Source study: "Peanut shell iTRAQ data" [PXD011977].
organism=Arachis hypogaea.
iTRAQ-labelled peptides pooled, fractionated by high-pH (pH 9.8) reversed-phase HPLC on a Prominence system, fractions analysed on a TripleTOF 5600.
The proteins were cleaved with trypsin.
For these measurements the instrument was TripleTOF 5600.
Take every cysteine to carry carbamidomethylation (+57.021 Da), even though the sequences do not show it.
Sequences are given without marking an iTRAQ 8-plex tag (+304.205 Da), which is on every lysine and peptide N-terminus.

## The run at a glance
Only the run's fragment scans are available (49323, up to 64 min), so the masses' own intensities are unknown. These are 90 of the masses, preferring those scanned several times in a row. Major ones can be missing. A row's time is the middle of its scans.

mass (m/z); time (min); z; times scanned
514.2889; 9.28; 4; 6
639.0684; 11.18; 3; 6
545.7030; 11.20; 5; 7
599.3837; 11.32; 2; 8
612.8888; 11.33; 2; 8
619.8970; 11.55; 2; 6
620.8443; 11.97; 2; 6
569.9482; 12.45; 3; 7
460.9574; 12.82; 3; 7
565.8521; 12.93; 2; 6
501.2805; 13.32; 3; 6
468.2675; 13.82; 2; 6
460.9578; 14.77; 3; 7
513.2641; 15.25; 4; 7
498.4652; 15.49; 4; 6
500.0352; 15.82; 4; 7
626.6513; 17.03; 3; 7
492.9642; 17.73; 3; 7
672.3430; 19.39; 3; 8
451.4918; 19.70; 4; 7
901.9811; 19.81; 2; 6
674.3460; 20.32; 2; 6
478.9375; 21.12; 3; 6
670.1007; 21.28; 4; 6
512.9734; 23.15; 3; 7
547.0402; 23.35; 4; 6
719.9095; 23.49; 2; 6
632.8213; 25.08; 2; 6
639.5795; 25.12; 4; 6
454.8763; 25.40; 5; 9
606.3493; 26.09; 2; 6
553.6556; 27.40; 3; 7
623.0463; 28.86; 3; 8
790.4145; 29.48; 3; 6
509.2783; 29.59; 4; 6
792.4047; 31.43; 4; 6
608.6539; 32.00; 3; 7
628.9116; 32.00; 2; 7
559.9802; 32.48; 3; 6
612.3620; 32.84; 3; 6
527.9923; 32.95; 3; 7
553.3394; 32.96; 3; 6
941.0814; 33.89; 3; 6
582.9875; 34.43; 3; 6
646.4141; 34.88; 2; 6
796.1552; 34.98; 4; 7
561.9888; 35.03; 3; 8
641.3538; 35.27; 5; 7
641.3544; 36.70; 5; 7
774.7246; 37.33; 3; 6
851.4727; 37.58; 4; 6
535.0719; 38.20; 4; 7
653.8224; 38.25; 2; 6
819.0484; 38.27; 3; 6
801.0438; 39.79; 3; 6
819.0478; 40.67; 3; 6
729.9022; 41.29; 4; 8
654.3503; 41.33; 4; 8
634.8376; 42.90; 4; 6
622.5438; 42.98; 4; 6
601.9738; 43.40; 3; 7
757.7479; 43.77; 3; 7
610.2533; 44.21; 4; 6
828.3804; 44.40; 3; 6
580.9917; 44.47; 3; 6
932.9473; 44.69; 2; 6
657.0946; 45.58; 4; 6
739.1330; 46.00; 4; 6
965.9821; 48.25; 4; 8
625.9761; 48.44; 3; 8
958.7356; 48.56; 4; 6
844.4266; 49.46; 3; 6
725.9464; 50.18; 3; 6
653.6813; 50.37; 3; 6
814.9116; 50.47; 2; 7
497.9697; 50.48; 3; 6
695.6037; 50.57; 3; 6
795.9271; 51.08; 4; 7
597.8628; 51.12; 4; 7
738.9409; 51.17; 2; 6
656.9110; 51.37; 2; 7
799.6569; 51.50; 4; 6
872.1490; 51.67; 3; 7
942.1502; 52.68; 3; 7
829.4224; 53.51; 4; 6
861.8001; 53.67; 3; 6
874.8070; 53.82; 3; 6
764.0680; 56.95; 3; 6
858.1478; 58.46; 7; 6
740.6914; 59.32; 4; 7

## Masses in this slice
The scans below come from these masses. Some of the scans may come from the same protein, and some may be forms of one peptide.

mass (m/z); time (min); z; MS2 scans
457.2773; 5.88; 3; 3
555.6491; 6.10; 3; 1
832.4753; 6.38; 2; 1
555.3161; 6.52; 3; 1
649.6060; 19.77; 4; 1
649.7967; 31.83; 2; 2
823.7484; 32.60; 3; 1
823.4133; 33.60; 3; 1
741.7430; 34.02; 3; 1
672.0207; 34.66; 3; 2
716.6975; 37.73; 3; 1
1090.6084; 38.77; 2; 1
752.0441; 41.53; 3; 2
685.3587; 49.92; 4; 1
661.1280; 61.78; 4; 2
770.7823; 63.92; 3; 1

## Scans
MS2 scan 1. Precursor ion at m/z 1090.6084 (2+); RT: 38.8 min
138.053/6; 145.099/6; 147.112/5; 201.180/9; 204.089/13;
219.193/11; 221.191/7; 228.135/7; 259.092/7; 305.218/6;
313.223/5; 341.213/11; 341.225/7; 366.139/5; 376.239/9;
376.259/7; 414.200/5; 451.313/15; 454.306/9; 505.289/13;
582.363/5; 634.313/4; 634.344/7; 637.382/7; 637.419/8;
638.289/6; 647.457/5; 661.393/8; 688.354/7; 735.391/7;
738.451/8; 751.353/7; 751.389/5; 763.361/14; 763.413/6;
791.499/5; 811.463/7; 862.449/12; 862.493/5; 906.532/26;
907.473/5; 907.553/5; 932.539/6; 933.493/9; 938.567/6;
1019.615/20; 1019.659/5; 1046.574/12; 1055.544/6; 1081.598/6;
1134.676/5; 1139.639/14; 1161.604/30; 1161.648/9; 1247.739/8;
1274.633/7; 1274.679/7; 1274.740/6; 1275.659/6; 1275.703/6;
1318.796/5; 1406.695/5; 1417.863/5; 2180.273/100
What each peak is: 451.313 -> y1 | 738.451 -> y3 | 906.532 -> y5 | 1019.615 -> y6 | 1247.739 -> y8 | 1318.796 -> y9 | 1417.863 -> y10 | 376.259 -> b1 | 505.289 -> b2 | 634.344 -> b3 | 862.449 -> b5 | 933.493 -> b6 | 1046.574 -> b7 | 1161.604 -> b8 | 1274.679 -> b9 | 1081.598 -> prec-H2O++
ID: AEEEVALDIPATWK
How sure: 99%

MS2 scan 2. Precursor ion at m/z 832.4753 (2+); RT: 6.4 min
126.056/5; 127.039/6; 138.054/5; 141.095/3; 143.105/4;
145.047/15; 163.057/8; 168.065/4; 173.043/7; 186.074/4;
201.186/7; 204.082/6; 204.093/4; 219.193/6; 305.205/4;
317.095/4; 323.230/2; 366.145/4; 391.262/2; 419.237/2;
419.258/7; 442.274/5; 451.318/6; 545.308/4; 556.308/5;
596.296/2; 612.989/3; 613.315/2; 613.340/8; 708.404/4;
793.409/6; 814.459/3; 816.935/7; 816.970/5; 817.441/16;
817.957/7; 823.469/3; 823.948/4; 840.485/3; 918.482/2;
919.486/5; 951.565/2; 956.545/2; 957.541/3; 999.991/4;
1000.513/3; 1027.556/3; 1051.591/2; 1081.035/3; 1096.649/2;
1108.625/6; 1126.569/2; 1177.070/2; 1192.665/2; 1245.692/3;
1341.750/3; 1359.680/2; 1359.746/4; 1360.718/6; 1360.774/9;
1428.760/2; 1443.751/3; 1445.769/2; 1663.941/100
What each peak is: 451.318 -> y1 | 1051.591 -> y7 | 1108.625 -> y8 | 1245.692 -> y9 | 419.258 -> b1 | 556.308 -> b2 | 613.340 -> b3 | 1027.556 -> b7 | 391.262 -> a1 | 823.469 -> prec-H2O++ | 823.948 -> prec-NH3++ | 1663.941 -> prec
ID: NHGPFVAGEK
How sure: 90%

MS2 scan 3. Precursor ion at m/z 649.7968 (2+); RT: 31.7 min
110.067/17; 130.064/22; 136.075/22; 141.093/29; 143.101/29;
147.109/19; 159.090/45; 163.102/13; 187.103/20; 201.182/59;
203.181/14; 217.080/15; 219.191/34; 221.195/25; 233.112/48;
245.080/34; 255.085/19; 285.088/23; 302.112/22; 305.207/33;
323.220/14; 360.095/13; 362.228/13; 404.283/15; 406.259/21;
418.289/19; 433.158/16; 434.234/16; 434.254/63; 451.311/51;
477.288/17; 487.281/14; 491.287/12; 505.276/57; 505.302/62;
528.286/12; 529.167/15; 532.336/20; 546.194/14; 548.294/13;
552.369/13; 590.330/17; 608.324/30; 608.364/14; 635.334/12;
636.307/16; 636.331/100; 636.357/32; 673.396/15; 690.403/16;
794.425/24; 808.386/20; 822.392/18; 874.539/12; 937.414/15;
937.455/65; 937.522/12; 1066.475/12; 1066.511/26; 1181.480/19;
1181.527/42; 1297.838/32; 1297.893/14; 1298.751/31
What each peak is: 233.112 -> y2 | 434.254 -> b1 | 505.302 -> b2 | 636.331 -> b3 | 937.455 -> b5 | 1066.475 -> b6 | 1181.527 -> b7 | 487.281 -> b2-H2O | 406.259 -> a1 | 159.090 -> W immonium
ID: EAMWDEDV
How sure: 98%

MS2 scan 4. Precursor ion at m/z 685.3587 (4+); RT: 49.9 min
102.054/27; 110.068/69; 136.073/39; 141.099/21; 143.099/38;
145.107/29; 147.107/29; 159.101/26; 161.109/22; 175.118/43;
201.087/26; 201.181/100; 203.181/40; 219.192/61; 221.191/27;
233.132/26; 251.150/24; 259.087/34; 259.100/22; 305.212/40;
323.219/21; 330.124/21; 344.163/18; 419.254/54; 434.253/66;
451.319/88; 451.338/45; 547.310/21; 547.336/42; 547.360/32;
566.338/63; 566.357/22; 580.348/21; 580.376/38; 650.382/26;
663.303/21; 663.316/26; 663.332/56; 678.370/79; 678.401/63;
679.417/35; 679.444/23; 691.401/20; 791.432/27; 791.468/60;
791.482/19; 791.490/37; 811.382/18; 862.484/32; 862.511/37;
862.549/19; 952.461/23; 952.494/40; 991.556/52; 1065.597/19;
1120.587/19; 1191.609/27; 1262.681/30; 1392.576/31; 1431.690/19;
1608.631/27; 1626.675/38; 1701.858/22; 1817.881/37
What each peak is: 451.319 -> y1 | 419.254 -> b1 | 663.332 -> b3 | 952.461 -> b6 | 1701.858 -> b12 | 691.401 -> y3-NH3 | 791.468 -> y4-H2O | 1262.681 -> y8-NH3 | 102.054 -> E immonium | 110.068 -> H immonium | 305.212 -> intact tag
ID: NEDFAALEQHIEDLTQEK
How sure: 90%

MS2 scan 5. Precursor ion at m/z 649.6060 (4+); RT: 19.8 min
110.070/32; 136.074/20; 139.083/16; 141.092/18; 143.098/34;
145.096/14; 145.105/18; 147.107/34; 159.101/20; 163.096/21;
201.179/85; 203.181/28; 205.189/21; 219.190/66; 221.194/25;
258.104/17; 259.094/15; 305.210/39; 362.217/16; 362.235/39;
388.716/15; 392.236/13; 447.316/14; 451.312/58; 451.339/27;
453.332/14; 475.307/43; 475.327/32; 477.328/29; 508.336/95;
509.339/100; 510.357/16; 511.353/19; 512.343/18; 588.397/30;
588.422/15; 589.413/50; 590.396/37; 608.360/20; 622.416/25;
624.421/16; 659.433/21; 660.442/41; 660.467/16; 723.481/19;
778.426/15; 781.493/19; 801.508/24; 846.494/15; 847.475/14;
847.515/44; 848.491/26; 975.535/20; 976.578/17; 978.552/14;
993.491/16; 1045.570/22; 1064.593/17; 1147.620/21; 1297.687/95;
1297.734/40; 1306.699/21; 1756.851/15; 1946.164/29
What each peak is: 451.312 -> y1 | 388.716 -> b4++ | 608.360 -> b8++ | 1756.851 -> b13 | 110.070 -> H immonium | 305.210 -> intact tag
ID: AREDIIVNSHDDSFQIK
How sure: 90%

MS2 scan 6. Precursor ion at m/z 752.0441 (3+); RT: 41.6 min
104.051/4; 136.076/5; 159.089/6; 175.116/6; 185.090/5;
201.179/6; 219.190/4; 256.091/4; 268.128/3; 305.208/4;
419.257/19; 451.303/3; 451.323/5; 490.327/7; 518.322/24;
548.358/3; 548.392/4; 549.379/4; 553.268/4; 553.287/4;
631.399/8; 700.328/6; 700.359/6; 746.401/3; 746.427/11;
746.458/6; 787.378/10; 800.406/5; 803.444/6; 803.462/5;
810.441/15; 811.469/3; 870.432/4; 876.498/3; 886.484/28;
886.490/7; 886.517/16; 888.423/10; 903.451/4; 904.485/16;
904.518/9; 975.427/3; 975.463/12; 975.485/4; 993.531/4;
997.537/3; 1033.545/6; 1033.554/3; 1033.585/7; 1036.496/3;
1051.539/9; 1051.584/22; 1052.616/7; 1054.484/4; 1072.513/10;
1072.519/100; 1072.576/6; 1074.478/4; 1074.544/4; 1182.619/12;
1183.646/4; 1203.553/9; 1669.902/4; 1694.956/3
What each peak is: 175.116 -> y1 | 553.268 -> y5 | 700.328 -> y6 | 787.378 -> y7 | 888.423 -> y8 | 975.463 -> y9 | 1072.513 -> y10 | 1203.553 -> y11 | 419.257 -> b1 | 518.322 -> b2 | 631.399 -> b3 | 746.427 -> b4 | 803.462 -> b5 | 904.518 -> b6 | 1051.584 -> b7 | 1182.619 -> b8 | 1054.484 -> y10-H2O | 886.490 -> b6-H2O | 1033.554 -> b7-H2O | 490.327 -> a2 | 104.051 -> M immonium | 136.076 -> Y immonium
ID: NVLDGTFMPSTSFTGGYR
How sure: 99%

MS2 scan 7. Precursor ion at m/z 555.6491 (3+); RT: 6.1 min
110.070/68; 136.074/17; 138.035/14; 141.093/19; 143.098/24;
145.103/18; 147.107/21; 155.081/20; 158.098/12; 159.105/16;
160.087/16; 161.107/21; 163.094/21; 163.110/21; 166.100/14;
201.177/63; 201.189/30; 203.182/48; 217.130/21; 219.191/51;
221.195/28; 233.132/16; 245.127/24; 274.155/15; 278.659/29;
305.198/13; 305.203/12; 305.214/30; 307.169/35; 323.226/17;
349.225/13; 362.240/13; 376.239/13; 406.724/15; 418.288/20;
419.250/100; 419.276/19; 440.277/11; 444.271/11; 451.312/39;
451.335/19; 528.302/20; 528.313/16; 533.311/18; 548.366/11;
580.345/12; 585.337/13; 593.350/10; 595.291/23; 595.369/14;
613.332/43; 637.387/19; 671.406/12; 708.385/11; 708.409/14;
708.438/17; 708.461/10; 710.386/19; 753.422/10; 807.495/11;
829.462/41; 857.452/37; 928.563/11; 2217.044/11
What each peak is: 451.312 -> y1 | 637.387 -> y3 | 708.409 -> y4 | 807.495 -> y5 | 419.250 -> b1 | 278.659 -> b2++ | 613.332 -> b3 | 307.169 -> b3++ | 710.386 -> b4 | 857.452 -> b5 | 528.313 -> a2 | 585.337 -> a3 | 829.462 -> a5 | 110.070 -> H immonium | 305.214 -> intact tag
ID: NHGPFVAGEK selected as M+1
How sure: 99%

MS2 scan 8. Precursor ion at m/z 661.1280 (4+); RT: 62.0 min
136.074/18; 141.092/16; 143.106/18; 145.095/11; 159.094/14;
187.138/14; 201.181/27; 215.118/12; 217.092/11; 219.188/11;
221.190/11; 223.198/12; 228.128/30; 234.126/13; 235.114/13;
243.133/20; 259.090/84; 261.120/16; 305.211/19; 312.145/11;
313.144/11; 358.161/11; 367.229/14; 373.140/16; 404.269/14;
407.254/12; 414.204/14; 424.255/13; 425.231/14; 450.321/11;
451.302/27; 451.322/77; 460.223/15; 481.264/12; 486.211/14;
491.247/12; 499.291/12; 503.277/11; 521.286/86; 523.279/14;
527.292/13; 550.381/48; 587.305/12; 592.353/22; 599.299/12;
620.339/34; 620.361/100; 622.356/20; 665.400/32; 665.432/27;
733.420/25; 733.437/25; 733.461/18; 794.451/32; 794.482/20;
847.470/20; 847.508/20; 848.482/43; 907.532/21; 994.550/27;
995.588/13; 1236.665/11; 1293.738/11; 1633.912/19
What each peak is: 451.322 -> y1 | 550.381 -> y2 | 794.451 -> y4 | 907.532 -> y5 | 521.286 -> b2 | 620.361 -> b3 | 733.437 -> b4 | 847.470 -> b5 | 994.550 -> b6 | 1236.665 -> b8 | 1633.912 -> b12 | 503.277 -> b2-H2O | 592.353 -> a3 | 358.161 -> internal-LED | 305.211 -> intact tag
ID: TDVINFLEGLNLTLEDVK
How sure: 99%

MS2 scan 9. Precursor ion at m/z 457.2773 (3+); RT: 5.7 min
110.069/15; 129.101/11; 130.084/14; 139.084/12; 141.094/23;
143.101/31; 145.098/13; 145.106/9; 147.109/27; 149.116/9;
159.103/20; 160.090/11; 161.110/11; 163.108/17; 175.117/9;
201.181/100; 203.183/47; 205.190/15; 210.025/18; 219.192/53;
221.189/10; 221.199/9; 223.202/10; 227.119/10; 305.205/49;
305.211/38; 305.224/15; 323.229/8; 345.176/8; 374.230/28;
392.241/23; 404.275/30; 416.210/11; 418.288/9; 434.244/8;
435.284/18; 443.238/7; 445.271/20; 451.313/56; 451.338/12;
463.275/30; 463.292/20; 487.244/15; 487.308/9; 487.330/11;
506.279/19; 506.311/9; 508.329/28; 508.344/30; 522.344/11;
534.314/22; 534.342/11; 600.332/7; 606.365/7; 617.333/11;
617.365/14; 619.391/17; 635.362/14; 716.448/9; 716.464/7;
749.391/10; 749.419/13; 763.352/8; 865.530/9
What each peak is: 451.313 -> y1 | 508.344 -> y2 | 392.241 -> b1 | 463.275 -> b2 | 534.314 -> b3 | 635.362 -> b4 | 749.391 -> b5 | 445.271 -> b2-H2O | 435.284 -> a2 | 506.311 -> a3 | 305.211 -> intact tag
ID: SAATNLGK
How sure: 99%

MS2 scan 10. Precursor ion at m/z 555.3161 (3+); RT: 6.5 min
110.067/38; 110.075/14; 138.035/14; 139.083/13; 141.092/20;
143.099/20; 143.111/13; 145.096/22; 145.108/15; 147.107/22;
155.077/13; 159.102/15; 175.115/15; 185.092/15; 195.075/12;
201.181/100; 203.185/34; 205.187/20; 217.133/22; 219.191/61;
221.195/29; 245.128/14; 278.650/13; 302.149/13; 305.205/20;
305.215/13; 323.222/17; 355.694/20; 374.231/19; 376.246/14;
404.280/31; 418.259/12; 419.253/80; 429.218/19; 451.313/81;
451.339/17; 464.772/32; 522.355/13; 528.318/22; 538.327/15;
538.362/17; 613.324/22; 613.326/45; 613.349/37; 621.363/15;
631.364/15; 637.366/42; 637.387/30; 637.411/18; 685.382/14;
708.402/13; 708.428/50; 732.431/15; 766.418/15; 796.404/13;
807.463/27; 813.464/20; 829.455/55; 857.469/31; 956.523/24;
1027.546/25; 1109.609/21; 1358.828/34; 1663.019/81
Same neutral mass as scan 2, at another charge and at about the same time. Shared peaks include scan 2's b1, b3, b7 and y1.
What each peak is: 451.313 -> y1 | 637.387 -> y3 | 708.428 -> y4 | 419.253 -> b1 | 613.326 -> b3 | 355.694 -> b4++ | 857.469 -> b5 | 956.523 -> b6 | 1027.546 -> b7 | 528.318 -> a2 | 829.455 -> a5 | 302.149 -> internal-GPF
ID: NHGPFVAGEK
How sure: 99%

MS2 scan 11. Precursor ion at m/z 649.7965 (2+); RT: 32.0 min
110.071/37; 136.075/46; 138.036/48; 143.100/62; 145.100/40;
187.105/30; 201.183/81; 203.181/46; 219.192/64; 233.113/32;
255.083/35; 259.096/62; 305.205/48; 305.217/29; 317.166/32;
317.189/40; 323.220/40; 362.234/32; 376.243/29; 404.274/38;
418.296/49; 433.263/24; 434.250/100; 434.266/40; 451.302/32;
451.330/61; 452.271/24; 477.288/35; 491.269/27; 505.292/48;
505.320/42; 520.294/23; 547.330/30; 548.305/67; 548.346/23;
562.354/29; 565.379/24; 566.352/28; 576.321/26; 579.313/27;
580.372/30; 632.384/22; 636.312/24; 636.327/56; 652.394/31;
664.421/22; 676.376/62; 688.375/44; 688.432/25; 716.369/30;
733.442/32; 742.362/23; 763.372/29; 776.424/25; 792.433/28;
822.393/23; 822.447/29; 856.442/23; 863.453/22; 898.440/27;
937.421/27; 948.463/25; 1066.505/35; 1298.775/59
The same precursor as scan 3 and at about the same time. Shared peaks include scan 3's b1, b2, b3 and y2.
What each peak is: 233.113 -> y2 | 434.250 -> b1 | 505.292 -> b2 | 636.327 -> b3 | 822.393 -> b4 | 937.421 -> b5 | 477.288 -> a2
ID: EAMWDEDV
How sure: 90%

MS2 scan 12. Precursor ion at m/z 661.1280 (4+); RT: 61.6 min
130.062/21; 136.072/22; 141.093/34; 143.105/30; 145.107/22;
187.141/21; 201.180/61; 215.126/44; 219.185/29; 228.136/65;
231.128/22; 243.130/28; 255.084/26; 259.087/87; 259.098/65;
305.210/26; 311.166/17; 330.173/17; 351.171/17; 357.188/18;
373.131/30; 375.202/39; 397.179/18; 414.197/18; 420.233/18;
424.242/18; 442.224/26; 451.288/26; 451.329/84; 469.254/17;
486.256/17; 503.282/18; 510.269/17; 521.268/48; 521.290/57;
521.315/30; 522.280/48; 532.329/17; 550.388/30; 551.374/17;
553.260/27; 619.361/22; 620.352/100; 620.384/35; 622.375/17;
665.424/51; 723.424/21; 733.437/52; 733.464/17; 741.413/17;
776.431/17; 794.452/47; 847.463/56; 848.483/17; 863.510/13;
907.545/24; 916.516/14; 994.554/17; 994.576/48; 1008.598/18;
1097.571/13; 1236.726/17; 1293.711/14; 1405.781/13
Same precursor as scan 8 and at about the same time. The peaks in common include scan 8's b2, b3, b4, b6, y2, y4 and y5.
What each peak is: 550.388 -> y2 | 665.424 -> y3 | 794.452 -> y4 | 907.545 -> y5 | 1008.598 -> y6 | 521.290 -> b2 | 620.352 -> b3 | 733.437 -> b4 | 994.554 -> b6 | 1293.711 -> b9 | 776.431 -> y4-H2O | 503.282 -> b2-H2O | 375.202 -> internal-INF
ID: TDVINFLEGLNLTLEDVK
How sure: 99%

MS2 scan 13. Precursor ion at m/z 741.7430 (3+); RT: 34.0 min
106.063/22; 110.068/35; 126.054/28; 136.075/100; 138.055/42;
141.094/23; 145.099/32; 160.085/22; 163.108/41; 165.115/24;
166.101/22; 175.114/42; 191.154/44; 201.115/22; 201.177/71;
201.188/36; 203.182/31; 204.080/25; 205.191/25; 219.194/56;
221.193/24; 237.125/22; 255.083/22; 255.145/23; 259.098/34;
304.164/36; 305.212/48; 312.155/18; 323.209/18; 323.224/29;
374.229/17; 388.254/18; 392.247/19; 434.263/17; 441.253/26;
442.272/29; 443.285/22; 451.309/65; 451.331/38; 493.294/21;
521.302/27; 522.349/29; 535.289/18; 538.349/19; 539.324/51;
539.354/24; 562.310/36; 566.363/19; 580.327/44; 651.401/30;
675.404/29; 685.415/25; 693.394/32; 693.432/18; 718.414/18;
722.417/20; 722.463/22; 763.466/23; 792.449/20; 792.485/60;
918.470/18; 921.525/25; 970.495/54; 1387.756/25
What each peak is: 651.401 -> y3 | 392.247 -> b1 | 493.294 -> b2 | 580.327 -> b3 | 792.485 -> b5 | 921.525 -> b6 | 675.404 -> b4-H2O | 136.075 -> Y immonium | 305.212 -> intact tag
ID: STSLVETYSDIAEAK selected as M+1
How sure: 80%
Could also be: another sequence or form 20%

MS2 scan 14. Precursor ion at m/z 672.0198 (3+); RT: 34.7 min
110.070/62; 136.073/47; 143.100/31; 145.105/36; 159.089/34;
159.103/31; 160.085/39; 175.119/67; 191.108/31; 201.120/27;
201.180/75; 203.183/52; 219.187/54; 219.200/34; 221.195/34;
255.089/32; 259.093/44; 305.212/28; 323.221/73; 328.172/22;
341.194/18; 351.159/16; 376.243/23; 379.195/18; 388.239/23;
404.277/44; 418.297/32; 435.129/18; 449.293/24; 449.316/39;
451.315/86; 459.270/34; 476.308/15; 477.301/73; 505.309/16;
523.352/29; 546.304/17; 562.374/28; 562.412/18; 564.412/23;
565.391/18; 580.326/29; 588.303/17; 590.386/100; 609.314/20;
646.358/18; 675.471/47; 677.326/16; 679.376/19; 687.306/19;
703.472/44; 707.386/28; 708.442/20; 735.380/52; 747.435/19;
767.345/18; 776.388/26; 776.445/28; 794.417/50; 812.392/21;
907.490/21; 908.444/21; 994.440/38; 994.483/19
What each peak is: 175.119 -> y1 | 459.270 -> y4 | 588.303 -> y5 | 735.380 -> y6 | 994.440 -> y9 | 707.386 -> b4 | 794.417 -> b5 | 907.490 -> b6 | 580.326 -> a3 | 305.212 -> intact tag
ID: SSEVSLISGDFEGQVR
How sure: 99%

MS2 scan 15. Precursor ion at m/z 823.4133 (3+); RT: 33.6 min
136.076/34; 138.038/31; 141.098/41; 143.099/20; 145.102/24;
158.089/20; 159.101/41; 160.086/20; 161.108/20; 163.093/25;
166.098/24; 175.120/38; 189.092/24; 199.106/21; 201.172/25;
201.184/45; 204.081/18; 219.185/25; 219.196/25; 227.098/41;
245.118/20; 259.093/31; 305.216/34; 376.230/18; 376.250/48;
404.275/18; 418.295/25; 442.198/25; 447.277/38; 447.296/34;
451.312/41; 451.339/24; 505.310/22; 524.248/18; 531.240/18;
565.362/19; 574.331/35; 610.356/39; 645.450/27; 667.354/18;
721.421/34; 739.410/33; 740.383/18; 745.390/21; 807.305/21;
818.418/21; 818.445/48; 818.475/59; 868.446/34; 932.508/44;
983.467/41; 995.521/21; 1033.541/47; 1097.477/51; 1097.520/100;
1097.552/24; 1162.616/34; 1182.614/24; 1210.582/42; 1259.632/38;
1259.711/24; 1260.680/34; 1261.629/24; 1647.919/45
What each peak is: 175.120 -> y1 | 574.331 -> y6 | 818.445 -> y8 | 932.508 -> y9 | 1033.541 -> y10 | 1259.632 -> y12 | 376.250 -> b1 | 610.356 -> b3 | 868.446 -> b5 | 442.198 -> internal-PETN | 136.076 -> Y immonium | 305.216 -> intact tag
ID: AAYEENGGLPETNPFASGAIR
How sure: 90%

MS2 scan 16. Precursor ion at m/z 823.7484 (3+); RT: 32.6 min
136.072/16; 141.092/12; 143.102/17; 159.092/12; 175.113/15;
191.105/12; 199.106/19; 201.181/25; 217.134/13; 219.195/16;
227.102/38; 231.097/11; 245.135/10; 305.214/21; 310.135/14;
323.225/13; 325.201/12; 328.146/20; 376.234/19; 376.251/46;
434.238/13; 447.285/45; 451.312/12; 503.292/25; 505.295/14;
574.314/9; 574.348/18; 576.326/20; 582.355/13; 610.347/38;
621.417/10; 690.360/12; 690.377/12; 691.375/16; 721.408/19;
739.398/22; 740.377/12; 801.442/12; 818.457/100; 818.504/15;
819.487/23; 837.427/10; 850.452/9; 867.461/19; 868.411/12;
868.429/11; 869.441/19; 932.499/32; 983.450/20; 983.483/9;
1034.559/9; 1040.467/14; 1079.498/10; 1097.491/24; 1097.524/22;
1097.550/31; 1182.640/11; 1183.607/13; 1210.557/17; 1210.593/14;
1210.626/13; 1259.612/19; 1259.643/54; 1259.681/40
Relative to scan 15, this peptide measures about 1.01 Da heavier. The peaks in common include scan 15's b1, b3, b5, y8, y9 and y12.
What each peak is: 503.292 -> y5 | 721.408 -> y7 | 818.457 -> y8 | 932.499 -> y9 | 1259.643 -> y12 | 376.251 -> b1 | 447.285 -> b2 | 610.347 -> b3 | 739.398 -> b4 | 868.429 -> b5 | 983.450 -> b6 | 1040.467 -> b7 | 1097.491 -> b8 | 1210.593 -> b9 | 1079.498 -> b8-H2O | 582.355 -> a3 | 305.214 -> intact tag
ID: AAYEEN(deam)GGLPETNPFASGAIR
How sure: 98%

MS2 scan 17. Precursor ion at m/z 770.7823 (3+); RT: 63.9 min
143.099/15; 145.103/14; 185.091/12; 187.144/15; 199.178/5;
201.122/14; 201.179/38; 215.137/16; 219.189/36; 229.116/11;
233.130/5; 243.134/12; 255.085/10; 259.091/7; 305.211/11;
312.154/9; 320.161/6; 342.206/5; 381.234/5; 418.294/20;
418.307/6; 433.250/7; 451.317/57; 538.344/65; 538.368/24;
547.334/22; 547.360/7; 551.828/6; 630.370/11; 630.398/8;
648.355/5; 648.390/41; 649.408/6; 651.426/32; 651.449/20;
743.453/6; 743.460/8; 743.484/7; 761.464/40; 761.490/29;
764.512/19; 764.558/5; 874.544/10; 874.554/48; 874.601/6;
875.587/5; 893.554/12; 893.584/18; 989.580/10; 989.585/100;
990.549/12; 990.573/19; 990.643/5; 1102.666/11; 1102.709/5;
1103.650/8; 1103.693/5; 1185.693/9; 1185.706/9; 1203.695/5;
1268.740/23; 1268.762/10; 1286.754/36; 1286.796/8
What each peak is: 451.317 -> y1 | 418.294 -> b1 | 547.334 -> b2 | 761.464 -> b4 | 874.554 -> b5 | 989.580 -> b6 | 1102.666 -> b7 | 1286.796 -> b9 | 743.460 -> b4-H2O | 1268.762 -> b9-H2O | 305.211 -> intact tag
ID: IEITLDIIAGQEQMK
How sure: 90%
Could also be: IETILDIIAGQEQMK 10%

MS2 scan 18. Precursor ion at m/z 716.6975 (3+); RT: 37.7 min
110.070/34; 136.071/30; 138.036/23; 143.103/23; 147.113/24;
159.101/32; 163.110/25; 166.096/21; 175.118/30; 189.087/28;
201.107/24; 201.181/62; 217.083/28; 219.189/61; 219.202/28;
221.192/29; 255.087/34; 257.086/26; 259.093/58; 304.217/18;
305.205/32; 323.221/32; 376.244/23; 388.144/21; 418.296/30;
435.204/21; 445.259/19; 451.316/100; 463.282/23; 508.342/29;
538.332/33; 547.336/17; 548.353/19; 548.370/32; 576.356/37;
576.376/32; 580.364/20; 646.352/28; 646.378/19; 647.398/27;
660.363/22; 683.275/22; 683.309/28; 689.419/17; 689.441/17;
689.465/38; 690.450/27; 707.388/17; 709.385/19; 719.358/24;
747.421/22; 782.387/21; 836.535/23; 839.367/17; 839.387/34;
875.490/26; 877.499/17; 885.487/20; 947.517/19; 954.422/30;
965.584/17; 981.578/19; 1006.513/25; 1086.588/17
What each peak is: 175.118 -> y1 | 683.309 -> y5 | 839.387 -> y7 | 954.422 -> y8 | 376.244 -> b1 | 463.282 -> b2 | 576.356 -> b3 | 689.441 -> b4 | 836.535 -> b5 | 548.370 -> a3
ID: ASILFQETDGVSEYER
How sure: 99%

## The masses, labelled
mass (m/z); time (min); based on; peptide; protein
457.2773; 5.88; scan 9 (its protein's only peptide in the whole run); SAATNLGK; Phosphatase PP2A regulatory subunit A/Splicing factor 3B subunit 1-like HEAT repeat domain-containing protein (A0A445D298) (rests on one peptide)
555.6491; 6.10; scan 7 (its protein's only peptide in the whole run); NHGPFVAGEK selected as M+1; Glutathione S-transferase (A0A444XU46) (rests on one peptide)
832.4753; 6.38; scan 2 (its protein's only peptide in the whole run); NHGPFVAGEK; Glutathione S-transferase (A0A444XU46) (rests on one peptide)
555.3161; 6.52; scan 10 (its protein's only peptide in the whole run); NHGPFVAGEK; Glutathione S-transferase (A0A444XU46) (rests on one peptide)
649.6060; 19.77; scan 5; AREDIIVNSHDDSFQIK; Allene oxide synthase (A0A445B0S3)
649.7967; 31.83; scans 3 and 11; EAMWDEDV; NADP-dependent oxidoreductase domain-containing protein (A0A445DG89)
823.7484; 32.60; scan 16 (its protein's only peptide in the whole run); AAYEEN(deam)GGLPETNPFASGAIR; ALOG domain-containing protein (A0A445CI76) (rests on one peptide)
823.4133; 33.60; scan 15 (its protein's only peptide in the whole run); AAYEENGGLPETNPFASGAIR; ALOG domain-containing protein (A0A445CI76) (rests on one peptide)
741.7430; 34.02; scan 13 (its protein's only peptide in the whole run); STSLVETYSDIAEAK selected as M+1 (uncertain); Uncharacterized protein (A0A445EEW4), if the peptide is right (rests on one peptide)
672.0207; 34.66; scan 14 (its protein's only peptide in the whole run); SSEVSLISGDFEGQVR; Galacturonokinase (A0A445A032) (rests on one peptide)
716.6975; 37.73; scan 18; ASILFQETDGVSEYER; NADP-dependent oxidoreductase domain-containing protein (A0A445DG89)
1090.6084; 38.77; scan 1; AEEEVALDIPATWK; NADP-dependent oxidoreductase domain-containing protein (A0A445DG89)
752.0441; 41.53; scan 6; NVLDGTFMPSTSFTGGYR; Allene oxide synthase (A0A445B0S3)
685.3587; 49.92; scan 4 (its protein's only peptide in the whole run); NEDFAALEQHIEDLTQEK; Uncharacterized protein (A0A445EEW4) (rests on one peptide)
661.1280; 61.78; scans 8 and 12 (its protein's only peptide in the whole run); TDVINFLEGLNLTLEDVK; Uncharacterized protein (A0A444X9S3) (rests on one peptide)
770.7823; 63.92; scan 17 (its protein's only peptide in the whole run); IEITLDIIAGQEQMK; peptidylprolyl isomerase (A0A444ZB74) (rests on one peptide)

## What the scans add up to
- Scans 1, 3, 11 and 18: 3 peptides of NADP-dependent oxidoreductase domain-containing protein (Ahy_A04g019604, A0A445DG89). These scans cover residues 123-136 and 286-309 of its 309 residues.
- Scans 5 and 6: 2 peptides of Allene oxide synthase (Ahy_A10g046823, A0A445B0S3). These scans cover residues 95-112 and 359-375 of its 484 residues.